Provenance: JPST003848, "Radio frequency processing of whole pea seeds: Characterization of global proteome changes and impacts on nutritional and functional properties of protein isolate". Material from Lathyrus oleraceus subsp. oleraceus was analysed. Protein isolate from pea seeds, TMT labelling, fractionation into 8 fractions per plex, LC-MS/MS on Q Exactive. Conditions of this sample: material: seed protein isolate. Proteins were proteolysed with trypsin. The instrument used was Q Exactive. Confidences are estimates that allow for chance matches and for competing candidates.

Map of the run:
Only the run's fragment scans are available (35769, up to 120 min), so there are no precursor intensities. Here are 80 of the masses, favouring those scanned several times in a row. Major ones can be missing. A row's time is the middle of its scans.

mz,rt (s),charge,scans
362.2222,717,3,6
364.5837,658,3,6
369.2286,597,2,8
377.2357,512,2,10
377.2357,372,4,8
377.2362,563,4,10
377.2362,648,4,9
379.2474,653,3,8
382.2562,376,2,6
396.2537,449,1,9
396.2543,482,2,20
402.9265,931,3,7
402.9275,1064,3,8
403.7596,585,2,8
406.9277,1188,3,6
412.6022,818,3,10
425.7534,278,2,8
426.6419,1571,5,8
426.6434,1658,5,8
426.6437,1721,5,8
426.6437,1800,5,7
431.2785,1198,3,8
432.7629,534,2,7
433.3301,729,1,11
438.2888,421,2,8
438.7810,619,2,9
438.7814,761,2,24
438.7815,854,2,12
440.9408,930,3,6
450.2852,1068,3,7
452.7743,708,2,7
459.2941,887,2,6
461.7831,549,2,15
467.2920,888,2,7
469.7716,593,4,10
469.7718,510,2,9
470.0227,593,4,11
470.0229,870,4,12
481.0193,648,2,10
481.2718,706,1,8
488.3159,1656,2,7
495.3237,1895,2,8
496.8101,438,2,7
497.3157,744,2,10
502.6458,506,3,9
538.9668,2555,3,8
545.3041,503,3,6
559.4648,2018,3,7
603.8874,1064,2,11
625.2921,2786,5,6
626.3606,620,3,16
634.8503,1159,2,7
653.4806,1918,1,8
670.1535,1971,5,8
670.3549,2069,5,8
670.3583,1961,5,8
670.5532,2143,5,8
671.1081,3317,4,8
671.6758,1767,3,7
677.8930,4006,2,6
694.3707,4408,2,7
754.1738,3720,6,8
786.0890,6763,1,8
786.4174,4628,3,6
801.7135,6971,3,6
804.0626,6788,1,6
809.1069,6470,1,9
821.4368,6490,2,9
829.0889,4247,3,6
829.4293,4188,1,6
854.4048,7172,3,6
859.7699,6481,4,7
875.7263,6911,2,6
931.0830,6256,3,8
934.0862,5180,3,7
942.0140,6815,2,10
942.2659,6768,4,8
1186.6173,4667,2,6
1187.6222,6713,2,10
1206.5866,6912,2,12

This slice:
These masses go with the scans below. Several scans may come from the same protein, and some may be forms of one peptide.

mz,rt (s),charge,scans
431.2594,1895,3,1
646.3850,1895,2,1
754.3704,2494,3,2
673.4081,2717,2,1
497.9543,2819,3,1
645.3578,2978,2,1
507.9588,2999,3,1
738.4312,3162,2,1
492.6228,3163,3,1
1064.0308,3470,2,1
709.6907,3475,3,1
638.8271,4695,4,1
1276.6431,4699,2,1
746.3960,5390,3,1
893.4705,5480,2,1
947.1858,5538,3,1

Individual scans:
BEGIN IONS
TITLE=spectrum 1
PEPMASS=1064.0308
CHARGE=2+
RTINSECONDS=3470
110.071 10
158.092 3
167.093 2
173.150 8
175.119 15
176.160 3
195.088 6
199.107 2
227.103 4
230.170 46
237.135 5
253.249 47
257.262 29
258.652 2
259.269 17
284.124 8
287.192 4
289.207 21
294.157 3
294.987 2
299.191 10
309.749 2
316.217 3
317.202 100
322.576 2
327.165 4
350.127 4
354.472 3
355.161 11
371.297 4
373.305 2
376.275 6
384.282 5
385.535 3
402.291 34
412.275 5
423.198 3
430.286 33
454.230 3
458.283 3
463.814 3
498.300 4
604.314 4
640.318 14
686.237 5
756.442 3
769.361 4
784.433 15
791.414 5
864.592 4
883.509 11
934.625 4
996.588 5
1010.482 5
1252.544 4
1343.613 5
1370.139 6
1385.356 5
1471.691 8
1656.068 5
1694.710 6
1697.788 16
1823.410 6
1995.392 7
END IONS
Rank 1: [+229.1629]-SIPEGAVIC[+45.9877]NVEGHVGDR (prob. 0.90)
Fragment assignments: 317.202 (b1) | 230.170 (whole tag) | 402.291 (a2) | 430.286 (b2) | 289.207 (a1) | 1697.788 (y16) | 784.433 (b6) | 175.119 (y1) | 640.318 (y6) | 883.509 (b7) | 355.161 (int PEGA) | 110.071 (immonium H) | 284.124 (int PEG) | 1471.691 (y14) | 195.088 (int GH) | 1343.613 (y12) | 412.275 (b2-H2O) | 237.135 (int HV) | 996.588 (b8) | 769.361 (y7) | 227.103 (int PE) | 454.230 (int PEGAV) | 756.442 (a6) | 423.198 (int VEGH) | 158.092 (y1-NH3) | 294.157 (int GHV) | 167.093 (int GH-CO) | 199.107 (int PE-CO)

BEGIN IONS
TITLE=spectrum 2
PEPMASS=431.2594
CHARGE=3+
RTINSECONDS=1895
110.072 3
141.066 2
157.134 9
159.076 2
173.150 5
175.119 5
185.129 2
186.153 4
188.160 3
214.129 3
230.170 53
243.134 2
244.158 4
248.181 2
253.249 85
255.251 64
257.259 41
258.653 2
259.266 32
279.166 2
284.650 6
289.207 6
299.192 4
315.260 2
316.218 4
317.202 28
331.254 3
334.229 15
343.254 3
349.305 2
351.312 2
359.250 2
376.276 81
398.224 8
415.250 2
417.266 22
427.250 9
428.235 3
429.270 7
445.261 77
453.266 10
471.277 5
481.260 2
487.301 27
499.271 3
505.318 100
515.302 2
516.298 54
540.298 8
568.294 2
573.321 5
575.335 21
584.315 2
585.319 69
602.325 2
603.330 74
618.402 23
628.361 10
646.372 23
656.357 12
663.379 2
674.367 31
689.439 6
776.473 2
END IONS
Rank 1: [TMT6plex]-SQASALEK[TMT6plex] (prob. 0.99)
Fragment assignments: 505.318 (y2) | 376.276 (y1) | 445.261 (b2) | 603.330 (b4) | 585.319 (b4-H2O) | 516.298 (b3) | 230.170 (whole tag) | 674.367 (b5) | 317.202 (b1) | 618.402 (y3) | 646.372 (a5) | 417.266 (a2) | 575.335 (a4) | 656.357 (b5-H2O) | 157.134 (int AL-CO) | 427.250 (b2-H2O) | 689.439 (y4) | 289.207 (a1) | 244.158 (y2-H2O++) | 499.271 (b3-NH3) | 428.235 (b2-NH3) | 359.250 (y1-NH3) | 415.250 (y6-H2O++) | 159.076 (int AS) | 185.129 (int AL) | 141.066 (int AS-H2O) | 243.134 (int LE) | 776.473 (y5)

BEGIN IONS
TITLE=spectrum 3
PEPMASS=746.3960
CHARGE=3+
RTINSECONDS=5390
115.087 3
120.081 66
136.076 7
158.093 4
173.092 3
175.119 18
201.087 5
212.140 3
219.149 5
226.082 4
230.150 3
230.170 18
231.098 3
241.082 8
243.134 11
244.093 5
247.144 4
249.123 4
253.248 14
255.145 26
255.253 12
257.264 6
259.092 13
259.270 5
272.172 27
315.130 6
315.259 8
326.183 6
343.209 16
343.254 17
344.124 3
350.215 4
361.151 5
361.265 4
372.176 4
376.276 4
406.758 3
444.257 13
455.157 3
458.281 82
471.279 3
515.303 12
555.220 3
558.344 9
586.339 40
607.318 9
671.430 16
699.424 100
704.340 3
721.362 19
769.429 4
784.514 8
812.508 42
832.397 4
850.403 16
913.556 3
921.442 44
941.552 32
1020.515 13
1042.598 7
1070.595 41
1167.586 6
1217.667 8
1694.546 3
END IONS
Rank 1: [TMT6plex]-LN[Deamidated]GALLEEFVAENYTAPR (prob. 0.99)
Fragment assignments: 699.424 (b5) | 458.281 (b2) | 120.081 (immonium F) | 921.442 (y8) | 812.508 (b6) | 1070.595 (b8) | 586.339 (b4) | 941.552 (b7) | 272.172 (y2) | 255.145 (y2-NH3) | 721.362 (y6) | 175.119 (y1) | 230.170 (whole tag) | 343.254 (b1) | 671.430 (a5) | 343.209 (y3) | 850.403 (y7) | 1020.515 (y9) | 444.257 (y4) | 259.092 (int EE) | 515.303 (b3) | 243.134 (int LE) | 558.344 (a4) | 607.318 (y5) | 241.082 (int EE-H2O) | 1217.667 (b9) | 315.259 (a1) | 784.514 (a6) | 1042.598 (a8) | 136.076 (immonium Y) | 1167.586 (y10) | 315.130 (int AEN) | 326.183 (y3-NH3) | 219.149 (int FV-CO) | 201.087 (int AE) | 244.093 (int EN) | 158.093 (y1-NH3) | 372.176 (int LEE) | 832.397 (y7-H2O) | 226.082 (int EN-H2O) | 247.144 (int FV) | 913.556 (a7) | 173.092 (int TA) | 704.340 (y6-NH3) | 231.098 (int EE-CO)

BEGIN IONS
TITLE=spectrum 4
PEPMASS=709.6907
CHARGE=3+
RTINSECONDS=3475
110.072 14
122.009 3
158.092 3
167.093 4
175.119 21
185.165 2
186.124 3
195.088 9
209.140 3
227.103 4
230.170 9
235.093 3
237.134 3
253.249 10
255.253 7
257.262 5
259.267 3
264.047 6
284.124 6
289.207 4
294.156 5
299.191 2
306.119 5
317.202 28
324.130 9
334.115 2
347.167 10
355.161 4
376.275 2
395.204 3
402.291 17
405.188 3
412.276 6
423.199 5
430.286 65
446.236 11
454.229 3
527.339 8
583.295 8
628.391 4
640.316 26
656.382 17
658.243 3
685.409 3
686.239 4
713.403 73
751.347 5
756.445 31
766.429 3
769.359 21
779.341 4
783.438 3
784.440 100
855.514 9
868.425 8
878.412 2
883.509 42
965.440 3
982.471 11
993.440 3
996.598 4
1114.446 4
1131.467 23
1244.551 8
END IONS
Same neutral mass as scan 1, at another charge and at about the same time. Shared peaks include that scan's b1, b2, b6, b7, b8, y1, y6 and y7.
Rank 1: [+229.1629]-SIPEGAVIC[+45.9877]NVEGHVGDR (prob. 0.90)
Fragment assignments: 784.440 (b6) | 713.403 (b5) | 430.286 (b2) | 883.509 (b7) | 756.445 (a6) | 317.202 (b1) | 640.316 (y6) | 1131.467 (y10) | 175.119 (y1) | 769.359 (y7) | 402.291 (a2) | 656.382 (b4) | 110.072 (immonium H) | 982.471 (y9) | 446.236 (y4) | 347.167 (y3) | 195.088 (int GH) | 324.130 (int EGH) | 855.514 (a7) | 230.170 (whole tag) | 868.425 (y8) | 1244.551 (y11) | 583.295 (y5) | 527.339 (b3) | 264.047 (int C[+45.9877]N) | 284.124 (int PEG) | 412.276 (b2-H2O) | 306.119 (int EGH-H2O) | 294.156 (int GHV) | 751.347 (y7-H2O) | 423.199 (int VEGH) | 227.103 (int PE) | 167.093 (int GH-CO) | 289.207 (a1) | 1114.446 (y10-NH3) | 996.598 (b8) | 355.161 (int PEGA) | 237.134 (int HV) | 209.140 (int HV-CO) | 965.440 (y9-NH3) | 158.092 (y1-NH3) | 766.429 (b6-H2O) | 454.229 (int PEGAV) | 685.409 (a5)

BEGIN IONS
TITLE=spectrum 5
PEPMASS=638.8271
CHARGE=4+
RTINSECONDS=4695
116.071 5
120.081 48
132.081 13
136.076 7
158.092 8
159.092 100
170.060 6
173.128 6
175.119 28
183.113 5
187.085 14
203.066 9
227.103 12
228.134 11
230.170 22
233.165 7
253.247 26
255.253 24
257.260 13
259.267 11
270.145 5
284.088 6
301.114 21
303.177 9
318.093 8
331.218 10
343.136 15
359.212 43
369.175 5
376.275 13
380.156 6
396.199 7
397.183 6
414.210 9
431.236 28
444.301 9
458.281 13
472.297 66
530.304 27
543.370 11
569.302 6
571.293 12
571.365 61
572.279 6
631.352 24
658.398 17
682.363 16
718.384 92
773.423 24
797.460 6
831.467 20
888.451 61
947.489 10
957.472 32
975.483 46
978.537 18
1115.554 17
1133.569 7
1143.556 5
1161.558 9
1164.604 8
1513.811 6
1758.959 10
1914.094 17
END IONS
Rank 1: [TMT6plex]-ELVSDDSWLNGEFISTVQQR (prob. 0.99)
Fragment assignments: 159.092 (immonium W) | 718.384 (y6) | 472.297 (b2) | 571.365 (b3) | 888.451 (b6) | 120.081 (immonium F) | 975.483 (b7) | 359.212 (b1) | 957.472 (b7-H2O) | 175.119 (y1) | 431.236 (y3) | 530.304 (y4) | 773.423 (b5) | 631.352 (y5) | 230.170 (whole tag) | 301.114 (int NGE) | 831.467 (y7) | 978.537 (y8) | 658.398 (b4) | 543.370 (a3) | 228.134 (int LN) | 331.218 (a1) | 947.489 (a7) | 1161.558 (b8) | 414.210 (y3-NH3) | 303.177 (y2) | 203.066 (int SD) | 444.301 (a2) | 318.093 (int SDD) | 158.092 (y1-NH3) | 1164.604 (y10) | 1133.569 (a8) | 1143.556 (b8-H2O)

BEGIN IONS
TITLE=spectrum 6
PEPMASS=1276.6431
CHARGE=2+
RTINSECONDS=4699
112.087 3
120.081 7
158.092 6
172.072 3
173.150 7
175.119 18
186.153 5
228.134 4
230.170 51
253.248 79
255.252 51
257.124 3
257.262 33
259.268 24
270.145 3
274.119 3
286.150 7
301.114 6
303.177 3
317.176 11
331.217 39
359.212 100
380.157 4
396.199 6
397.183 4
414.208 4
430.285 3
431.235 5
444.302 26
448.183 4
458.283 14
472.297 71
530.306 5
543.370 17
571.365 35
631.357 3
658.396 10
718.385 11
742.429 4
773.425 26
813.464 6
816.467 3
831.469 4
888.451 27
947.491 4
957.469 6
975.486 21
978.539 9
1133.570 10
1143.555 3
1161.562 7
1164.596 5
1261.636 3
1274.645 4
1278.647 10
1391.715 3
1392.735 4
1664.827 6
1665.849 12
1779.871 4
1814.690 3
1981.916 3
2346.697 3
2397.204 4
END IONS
The same neutral mass as scan 5, in a different charge state and at about the same time. Shared peaks include scan 5's y2, y3, y4, y5, y6, y7, y8 and y10.
Rank 1: [TMT6plex]-ELVSDDSWLNGEFISTVQQR (prob. 0.99)
Fragment assignments: 359.212 (b1) | 472.297 (b2) | 230.170 (whole tag) | 331.217 (a1) | 571.365 (b3) | 888.451 (b6) | 444.302 (a2) | 773.425 (b5) | 975.486 (b7) | 175.119 (y1) | 543.370 (a3) | 718.385 (y6) | 1133.570 (a8) | 1278.647 (y11) | 658.396 (b4) | 978.539 (y8) | 1161.562 (b8) | 120.081 (immonium F) | 286.150 (y2-NH3) | 813.464 (y7-H2O) | 957.469 (b7-H2O) | 301.114 (int NGE) | 1664.827 (y14) | 158.092 (y1-NH3) | 431.235 (y3) | 1164.596 (y10) | 530.306 (y4) | 1779.871 (y15) | 448.183 (int NGEF) | 831.469 (y7) | 228.134 (int LN) | 414.208 (y3-NH3) | 947.491 (a7) | 1274.645 (b9) | 303.177 (y2) | 1981.916 (y17) | 112.087 (immonium R-NH3) | 1391.715 (y12) | 1143.555 (b8-H2O) | 257.124 (int QQ) | 274.119 (int SW) | 172.072 (int NG) | 631.357 (y5)

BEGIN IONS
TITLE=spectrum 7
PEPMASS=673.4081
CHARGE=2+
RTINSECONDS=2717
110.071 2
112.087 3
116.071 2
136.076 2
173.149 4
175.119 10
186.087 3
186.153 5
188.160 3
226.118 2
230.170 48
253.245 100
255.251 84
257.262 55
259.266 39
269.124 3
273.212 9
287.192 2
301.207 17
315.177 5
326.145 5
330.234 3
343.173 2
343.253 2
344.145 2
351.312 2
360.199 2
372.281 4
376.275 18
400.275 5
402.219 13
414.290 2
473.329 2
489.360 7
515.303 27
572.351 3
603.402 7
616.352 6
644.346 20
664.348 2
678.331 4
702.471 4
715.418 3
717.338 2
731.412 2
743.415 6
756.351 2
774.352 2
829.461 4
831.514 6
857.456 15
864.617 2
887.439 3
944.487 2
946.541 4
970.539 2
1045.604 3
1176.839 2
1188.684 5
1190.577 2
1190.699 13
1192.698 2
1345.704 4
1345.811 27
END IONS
Rank 1: [TMT6plex]-AVDEVNLK[TMT6plex] (prob. 0.99)
Fragment assignments: 230.170 (whole tag) | 515.303 (b3) | 1345.811 (parent) | 644.346 (b4) | 376.275 (y1) | 301.207 (b1) | 857.456 (b6) | 273.212 (a1) | 489.360 (y2) | 603.402 (y3) | 743.415 (b5) | 831.514 (y5) | 616.352 (a4) | 400.275 (b2) | 702.471 (y4) | 829.461 (a6) | 946.541 (y6) | 372.281 (a2) | 715.418 (a5) | 1045.604 (y7) | 970.539 (b7) | 344.145 (int VDE)

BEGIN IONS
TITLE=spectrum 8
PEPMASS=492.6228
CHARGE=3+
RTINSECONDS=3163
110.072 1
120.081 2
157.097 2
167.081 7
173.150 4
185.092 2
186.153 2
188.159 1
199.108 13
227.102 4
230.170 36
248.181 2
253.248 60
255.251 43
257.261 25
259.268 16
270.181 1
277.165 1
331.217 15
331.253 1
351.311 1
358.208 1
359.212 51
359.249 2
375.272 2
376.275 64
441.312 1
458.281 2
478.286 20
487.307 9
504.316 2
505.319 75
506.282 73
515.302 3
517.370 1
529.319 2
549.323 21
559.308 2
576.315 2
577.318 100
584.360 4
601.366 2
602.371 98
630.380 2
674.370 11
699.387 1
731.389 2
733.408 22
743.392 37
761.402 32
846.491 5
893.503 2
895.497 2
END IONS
Rank 1: [TMT6plex]-EFAPSIPEK[TMT6plex] (prob. 0.99)
Fragment assignments: 577.318 (b3) | 602.371 (y3) | 505.319 (y2) | 506.282 (b2) | 376.275 (y1) | 359.212 (b1) | 743.392 (b5-H2O) | 230.170 (whole tag) | 761.402 (b5) | 733.408 (a5) | 549.323 (a3) | 478.286 (a2) | 331.217 (a1) | 199.108 (int PE-CO) | 674.370 (b4) | 487.307 (y2-H2O) | 167.081 (int PS-H2O) | 227.102 (int PE) | 584.360 (y3-H2O) | 157.097 (int PS-CO) | 359.249 (y1-NH3) | 120.081 (immonium F) | 185.092 (int PS) | 559.308 (b3-H2O)

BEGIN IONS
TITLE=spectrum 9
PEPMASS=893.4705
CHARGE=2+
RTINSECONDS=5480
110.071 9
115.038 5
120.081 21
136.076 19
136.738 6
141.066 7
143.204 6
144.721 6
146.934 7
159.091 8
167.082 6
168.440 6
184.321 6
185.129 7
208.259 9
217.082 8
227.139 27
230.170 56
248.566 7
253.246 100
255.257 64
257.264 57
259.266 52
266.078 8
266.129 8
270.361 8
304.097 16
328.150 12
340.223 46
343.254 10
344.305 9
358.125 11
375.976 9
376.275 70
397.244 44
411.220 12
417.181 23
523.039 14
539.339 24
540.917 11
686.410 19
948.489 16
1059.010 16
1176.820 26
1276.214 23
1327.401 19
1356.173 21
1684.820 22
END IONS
Rank 1: not identified

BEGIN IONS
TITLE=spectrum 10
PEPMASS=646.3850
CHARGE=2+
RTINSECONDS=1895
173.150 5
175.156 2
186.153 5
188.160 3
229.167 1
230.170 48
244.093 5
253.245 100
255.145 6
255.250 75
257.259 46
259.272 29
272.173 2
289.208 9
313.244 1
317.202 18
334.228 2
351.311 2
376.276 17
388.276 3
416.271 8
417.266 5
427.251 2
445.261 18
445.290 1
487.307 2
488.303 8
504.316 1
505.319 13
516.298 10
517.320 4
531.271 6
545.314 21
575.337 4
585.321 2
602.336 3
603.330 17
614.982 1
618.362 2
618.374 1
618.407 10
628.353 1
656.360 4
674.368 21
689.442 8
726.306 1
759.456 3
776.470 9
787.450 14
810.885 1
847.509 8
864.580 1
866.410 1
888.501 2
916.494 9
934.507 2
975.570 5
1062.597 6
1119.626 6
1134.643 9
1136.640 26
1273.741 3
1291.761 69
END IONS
Same neutral mass as scan 2, in a different charge state and at about the same time. Recurring here: that scan's b3, b4, b5, y1, y2, y3, y4 and y5.
Rank 1: [TMT6plex]-SQASALEK[TMT6plex] (prob. 0.99)
Fragment assignments: 1291.761 (parent) | 230.170 (whole tag) | 674.368 (b5) | 317.202 (b1) | 445.261 (b2) | 376.276 (y1) | 603.330 (b4) | 787.450 (b6) | 505.319 (y2) | 618.407 (y3) | 516.298 (b3) | 776.470 (y5) | 289.208 (a1) | 916.494 (b7) | 847.509 (y6) | 689.442 (y4) | 488.303 (a3) | 417.266 (a2) | 975.570 (y7) | 575.337 (a4) | 656.360 (b5-H2O) | 759.456 (a6) | 487.307 (y2-H2O) | 427.251 (b2-H2O) | 585.321 (b4-H2O) | 888.501 (a7)

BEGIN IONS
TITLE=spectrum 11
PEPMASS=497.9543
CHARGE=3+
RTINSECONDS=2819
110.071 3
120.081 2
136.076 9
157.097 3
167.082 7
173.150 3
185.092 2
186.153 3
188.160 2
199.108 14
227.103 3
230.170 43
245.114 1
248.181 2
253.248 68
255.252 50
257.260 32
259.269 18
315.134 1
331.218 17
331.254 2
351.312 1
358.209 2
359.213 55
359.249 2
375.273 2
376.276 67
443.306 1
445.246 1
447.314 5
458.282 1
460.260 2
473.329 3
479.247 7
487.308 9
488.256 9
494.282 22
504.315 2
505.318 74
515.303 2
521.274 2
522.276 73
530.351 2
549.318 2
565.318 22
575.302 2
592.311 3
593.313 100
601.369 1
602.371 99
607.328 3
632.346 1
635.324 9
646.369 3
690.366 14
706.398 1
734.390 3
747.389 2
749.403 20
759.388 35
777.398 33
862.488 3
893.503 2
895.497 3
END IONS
Rank 1: [TMT6plex]-EYAPSIPEK[TMT6plex] (prob. 0.99)
Fragment assignments: 593.313 (b3) | 602.371 (y3) | 505.318 (y2) | 522.276 (b2) | 376.276 (y1) | 359.213 (b1) | 230.170 (whole tag) | 759.388 (b5-H2O) | 777.398 (b5) | 494.282 (a2) | 565.318 (a3) | 749.403 (a5) | 331.218 (a1) | 690.366 (b4) | 199.108 (int PE-CO) | 136.076 (immonium Y) | 487.308 (y2-H2O) | 167.082 (int PS-H2O) | 227.103 (int PE) | 157.097 (int PS-CO) | 185.092 (int PS) | 359.249 (y1-NH3) | 575.302 (b3-H2O)

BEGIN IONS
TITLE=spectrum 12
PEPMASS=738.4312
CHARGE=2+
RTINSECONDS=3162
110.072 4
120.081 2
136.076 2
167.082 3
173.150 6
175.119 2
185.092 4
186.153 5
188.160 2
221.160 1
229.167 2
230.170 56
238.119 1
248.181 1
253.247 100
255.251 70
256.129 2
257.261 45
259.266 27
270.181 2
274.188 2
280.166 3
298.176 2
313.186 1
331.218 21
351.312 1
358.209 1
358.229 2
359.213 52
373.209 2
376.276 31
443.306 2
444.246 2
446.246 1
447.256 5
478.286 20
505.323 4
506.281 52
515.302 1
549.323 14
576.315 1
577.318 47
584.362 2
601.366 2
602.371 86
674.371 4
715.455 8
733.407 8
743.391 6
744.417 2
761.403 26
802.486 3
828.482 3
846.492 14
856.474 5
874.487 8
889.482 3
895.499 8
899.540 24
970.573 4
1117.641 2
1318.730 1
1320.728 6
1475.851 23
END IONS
The same neutral mass as scan 8, at another charge and at about the same time. The peaks in common include that scan's b1, b2, b3, b4, b5, y1, y2 and y3.
Rank 1: [TMT6plex]-EFAPSIPEK[TMT6plex] (prob. 0.99)
Fragment assignments: 602.371 (y3) | 230.170 (whole tag) | 506.281 (b2) | 359.213 (b1) | 577.318 (b3) | 376.276 (y1) | 761.403 (b5) | 899.540 (y6) | 1475.851 (parent) | 331.218 (a1) | 478.286 (a2) | 549.323 (a3) | 846.492 (a6) | 874.487 (b6) | 715.455 (y4) | 733.407 (a5) | 743.391 (b5-H2O) | 856.474 (b6-H2O) | 674.371 (b4) | 970.573 (y7) | 185.092 (int PS) | 505.323 (y2) | 167.082 (int PS-H2O) | 802.486 (y5) | 280.166 (int PSI-H2O) | 584.362 (y3-H2O) | 358.229 (y4++) | 1117.641 (y8) | 120.081 (immonium F) | 298.176 (int PSI) | 256.129 (int APS) | 238.119 (int APS-H2O)

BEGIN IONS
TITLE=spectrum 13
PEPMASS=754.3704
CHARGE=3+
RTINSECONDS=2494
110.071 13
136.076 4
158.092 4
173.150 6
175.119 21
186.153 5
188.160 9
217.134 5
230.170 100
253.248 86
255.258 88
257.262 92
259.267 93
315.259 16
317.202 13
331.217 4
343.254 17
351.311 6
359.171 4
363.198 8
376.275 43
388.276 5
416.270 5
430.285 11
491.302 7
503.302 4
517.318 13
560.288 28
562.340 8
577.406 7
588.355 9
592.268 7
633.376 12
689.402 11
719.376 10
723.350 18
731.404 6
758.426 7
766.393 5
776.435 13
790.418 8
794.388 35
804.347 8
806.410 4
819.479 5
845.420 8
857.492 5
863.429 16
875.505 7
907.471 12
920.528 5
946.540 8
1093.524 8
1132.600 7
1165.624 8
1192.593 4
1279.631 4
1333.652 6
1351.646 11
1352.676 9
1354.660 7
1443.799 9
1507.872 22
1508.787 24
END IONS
Rank 1: [TMT6plex]-ASGDYAIVISHNPDNDTSR (prob. 0.90)
Fragment assignments: 230.170 (whole tag) | 794.388 (b6) | 560.288 (b4) | 175.119 (y1) | 723.350 (b5) | 110.071 (immonium H) | 907.471 (b7) | 804.347 (y7) | 363.198 (y3) | 592.268 (y5) | 766.393 (a6) | 136.076 (immonium Y) | 158.092 (y1-NH3)
Probably mixed in: [TMT6plex]-ISSATSVAADK[TMT6plex] (2+), giving 376.275 (y1) | 430.285 (b2) | 491.302 (y2) | 517.318 (b3) | 562.340 (y3) | 588.355 (b4) | 633.376 (y4) | 689.402 (b5) | 776.435 (b6) | 819.479 (y6) | 875.505 (b7) | 920.528 (y7) | 946.540 (b8) | 1132.600 (b10) | 1165.624 (y10)

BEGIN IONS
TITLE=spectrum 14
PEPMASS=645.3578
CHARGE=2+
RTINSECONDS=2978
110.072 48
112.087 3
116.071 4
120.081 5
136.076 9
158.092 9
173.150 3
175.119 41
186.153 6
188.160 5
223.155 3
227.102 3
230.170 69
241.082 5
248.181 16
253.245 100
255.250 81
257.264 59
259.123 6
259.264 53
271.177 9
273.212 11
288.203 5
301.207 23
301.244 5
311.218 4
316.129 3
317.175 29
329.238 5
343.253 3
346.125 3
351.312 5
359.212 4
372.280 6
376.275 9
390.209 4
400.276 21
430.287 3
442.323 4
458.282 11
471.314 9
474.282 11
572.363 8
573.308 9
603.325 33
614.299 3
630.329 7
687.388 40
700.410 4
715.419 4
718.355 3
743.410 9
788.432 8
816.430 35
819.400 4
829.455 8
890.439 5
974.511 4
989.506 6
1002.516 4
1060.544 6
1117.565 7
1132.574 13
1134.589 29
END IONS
Rank 1: [TMT6plex]-AVATDEWLR (prob. 0.99)
Fragment assignments: 230.170 (whole tag) | 175.119 (y1) | 687.388 (b5) | 816.430 (b6) | 603.325 (y4) | 301.207 (b1) | 400.276 (b2) | 474.282 (y3) | 273.212 (a1) | 471.314 (b3) | 158.092 (y1-NH3) | 271.177 (y2-NH3) | 788.432 (a6) | 572.363 (b4) | 372.280 (a2) | 989.506 (y8) | 890.439 (y7) | 288.203 (y2) | 819.400 (y6) | 1002.516 (b7) | 974.511 (a7) | 346.125 (int TDE) | 718.355 (y5) | 112.087 (immonium R-NH3)

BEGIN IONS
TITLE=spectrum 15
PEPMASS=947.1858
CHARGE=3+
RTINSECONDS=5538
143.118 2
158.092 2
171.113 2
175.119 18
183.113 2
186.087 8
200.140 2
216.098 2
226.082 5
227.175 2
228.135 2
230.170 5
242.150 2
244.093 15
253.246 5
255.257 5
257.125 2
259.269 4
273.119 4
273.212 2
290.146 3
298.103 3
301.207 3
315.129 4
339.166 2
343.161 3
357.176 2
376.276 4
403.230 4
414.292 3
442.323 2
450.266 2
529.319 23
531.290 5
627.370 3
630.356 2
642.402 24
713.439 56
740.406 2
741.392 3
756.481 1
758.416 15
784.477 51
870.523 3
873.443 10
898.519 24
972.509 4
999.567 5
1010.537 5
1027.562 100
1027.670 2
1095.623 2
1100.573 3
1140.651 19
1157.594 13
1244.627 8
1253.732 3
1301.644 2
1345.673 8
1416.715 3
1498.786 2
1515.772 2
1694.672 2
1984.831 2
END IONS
Rank 1: [TMT6plex]-AIDIAANEILAVATSGQVDQVQLDR (prob. 0.99)
Fragment assignments: 1027.562 (b8) | 713.439 (b5) | 784.477 (b6) | 898.519 (b7) | 642.402 (b4) | 529.319 (b3) | 1140.651 (b9) | 175.119 (y1) | 758.416 (y6) | 244.093 (int NE) | 1157.594 (y10) | 873.443 (y7) | 1345.673 (y12) | 186.087 (int AN) | 1244.627 (y11) | 1010.537 (b8-NH3) | 230.170 (whole tag) | 531.290 (y4) | 226.082 (int NE-H2O) | 999.567 (a8) | 972.509 (y8) | 315.129 (int ANE) | 273.119 (y2-NH3) | 403.230 (y3) | 414.292 (b2) | 343.161 (int QVD) | 1416.715 (y13) | 741.392 (y6-NH3) | 290.146 (y2) | 870.523 (a7) | 1253.732 (b10) | 301.207 (b1) | 1100.573 (y9) | 228.135 (int QV) | 158.092 (y1-NH3) | 630.356 (y5) | 171.113 (int AV) | 257.125 (int AAN) | 1515.772 (y14) | 339.166 (int NEI-H2O) | 357.176 (int NEI) | 227.175 (int IL) | 216.098 (int NE-CO) | 740.406 (y6-H2O) | 242.150 (int QL) | 200.140 (int QV-CO) | 273.212 (a1) | 143.118 (int AV-CO) | 756.481 (a6)

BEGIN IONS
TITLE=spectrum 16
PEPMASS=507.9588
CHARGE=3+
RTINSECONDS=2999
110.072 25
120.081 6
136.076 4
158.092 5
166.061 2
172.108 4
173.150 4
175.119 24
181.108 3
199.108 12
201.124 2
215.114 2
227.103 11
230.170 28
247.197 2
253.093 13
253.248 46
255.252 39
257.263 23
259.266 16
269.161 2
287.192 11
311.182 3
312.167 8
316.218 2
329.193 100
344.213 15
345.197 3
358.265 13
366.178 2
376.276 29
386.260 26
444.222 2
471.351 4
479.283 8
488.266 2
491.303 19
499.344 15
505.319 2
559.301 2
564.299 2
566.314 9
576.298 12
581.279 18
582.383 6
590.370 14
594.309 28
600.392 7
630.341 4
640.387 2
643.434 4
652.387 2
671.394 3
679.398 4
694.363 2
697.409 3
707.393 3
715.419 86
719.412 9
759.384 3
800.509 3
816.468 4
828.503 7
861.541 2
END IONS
Rank 1: [TMT6plex]-GVITDIIHDPGR (prob. 0.99)
Fragment assignments: 329.193 (y3) | 715.419 (b5) | 230.170 (whole tag) | 386.260 (b2) | 110.072 (immonium H) | 175.119 (y1) | 581.279 (y5) | 499.344 (b3) | 358.265 (a2) | 253.093 (int HD) | 287.192 (b1) | 312.167 (y3-NH3) | 828.503 (b6) | 600.392 (b4) | 582.383 (b4-H2O) | 158.092 (y1-NH3) | 471.351 (a3) | 697.409 (b5-H2O) | 311.182 (y3-H2O) | 800.509 (a6) | 694.363 (y6) | 444.222 (y4) | 215.114 (y2-NH3) | 366.178 (int IHD)

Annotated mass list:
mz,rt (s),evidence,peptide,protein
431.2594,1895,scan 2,[TMT6plex]-SQASALEK[TMT6plex],Malate dehydrogenase (A0A9D5A7Y5)
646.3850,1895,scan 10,[TMT6plex]-SQASALEK[TMT6plex],Malate dehydrogenase (A0A9D5A7Y5)
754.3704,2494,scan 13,[TMT6plex]-ASGDYAIVISHNPDNDTSR,60S ribosomal protein L8-3 (A0A9D4XWB9)
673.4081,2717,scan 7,[TMT6plex]-AVDEVNLK[TMT6plex],Complex III subunit II (A0A9D4VI25)
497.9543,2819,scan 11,[TMT6plex]-EYAPSIPEK[TMT6plex],Malate dehydrogenase (A0A9D5A7Y5)
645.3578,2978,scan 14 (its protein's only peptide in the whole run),[TMT6plex]-AVATDEWLR,NADH:ubiquinone reductase (non-electrogenic) (A0A9D4ZVP5) (rests on one peptide)
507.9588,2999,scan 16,[TMT6plex]-GVITDIIHDPGR,a variant or close relative of 60S ribosomal protein L8-3 (A0A9D4XWB9)
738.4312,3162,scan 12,[TMT6plex]-EFAPSIPEK[TMT6plex],a variant or close relative of Malate dehydrogenase (A0A9D5A7Y5)
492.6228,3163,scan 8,[TMT6plex]-EFAPSIPEK[TMT6plex],a variant or close relative of Malate dehydrogenase (A0A9D5A7Y5)
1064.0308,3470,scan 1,[+229.1629]-SIPEGAVIC[+45.9877]NVEGHVGDR,60S ribosomal protein L8-3 (A0A9D4XWB9)
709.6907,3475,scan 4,[+229.1629]-SIPEGAVIC[+45.9877]NVEGHVGDR,60S ribosomal protein L8-3 (A0A9D4XWB9)
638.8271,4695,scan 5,[TMT6plex]-ELVSDDSWLNGEFISTVQQR,a variant or close relative of Malate dehydrogenase (A0A9D5A7Y5)
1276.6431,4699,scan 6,[TMT6plex]-ELVSDDSWLNGEFISTVQQR,a variant or close relative of Malate dehydrogenase (A0A9D5A7Y5)
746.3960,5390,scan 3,[TMT6plex]-LN[Deamidated]GALLEEFVAENYTAPR,Complex III subunit II (A0A9D4VI25)
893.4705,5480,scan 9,no label,-
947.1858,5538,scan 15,[TMT6plex]-AIDIAANEILAVATSGQVDQVQLDR,Complex III subunit II (A0A9D4VI25)

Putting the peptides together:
- Scans 1, 4, 13 and 16: 3 peptides of 60S ribosomal protein L8-3 (KIW84_033644, A0A9D4XWB9) or of its close relatives.
- Scans 2, 5, 6, 8, 10, 11 and 12: 4 peptides of Malate dehydrogenase (KIW84_063608, A0A9D5A7Y5) or of its close relatives.
- Scans 3, 7 and 15: 3 peptides of Complex III subunit II (KIW84_070535, A0A9D4VI25). These scans cover residues 241-258, 397-421 and 463-470 of its 508 residues.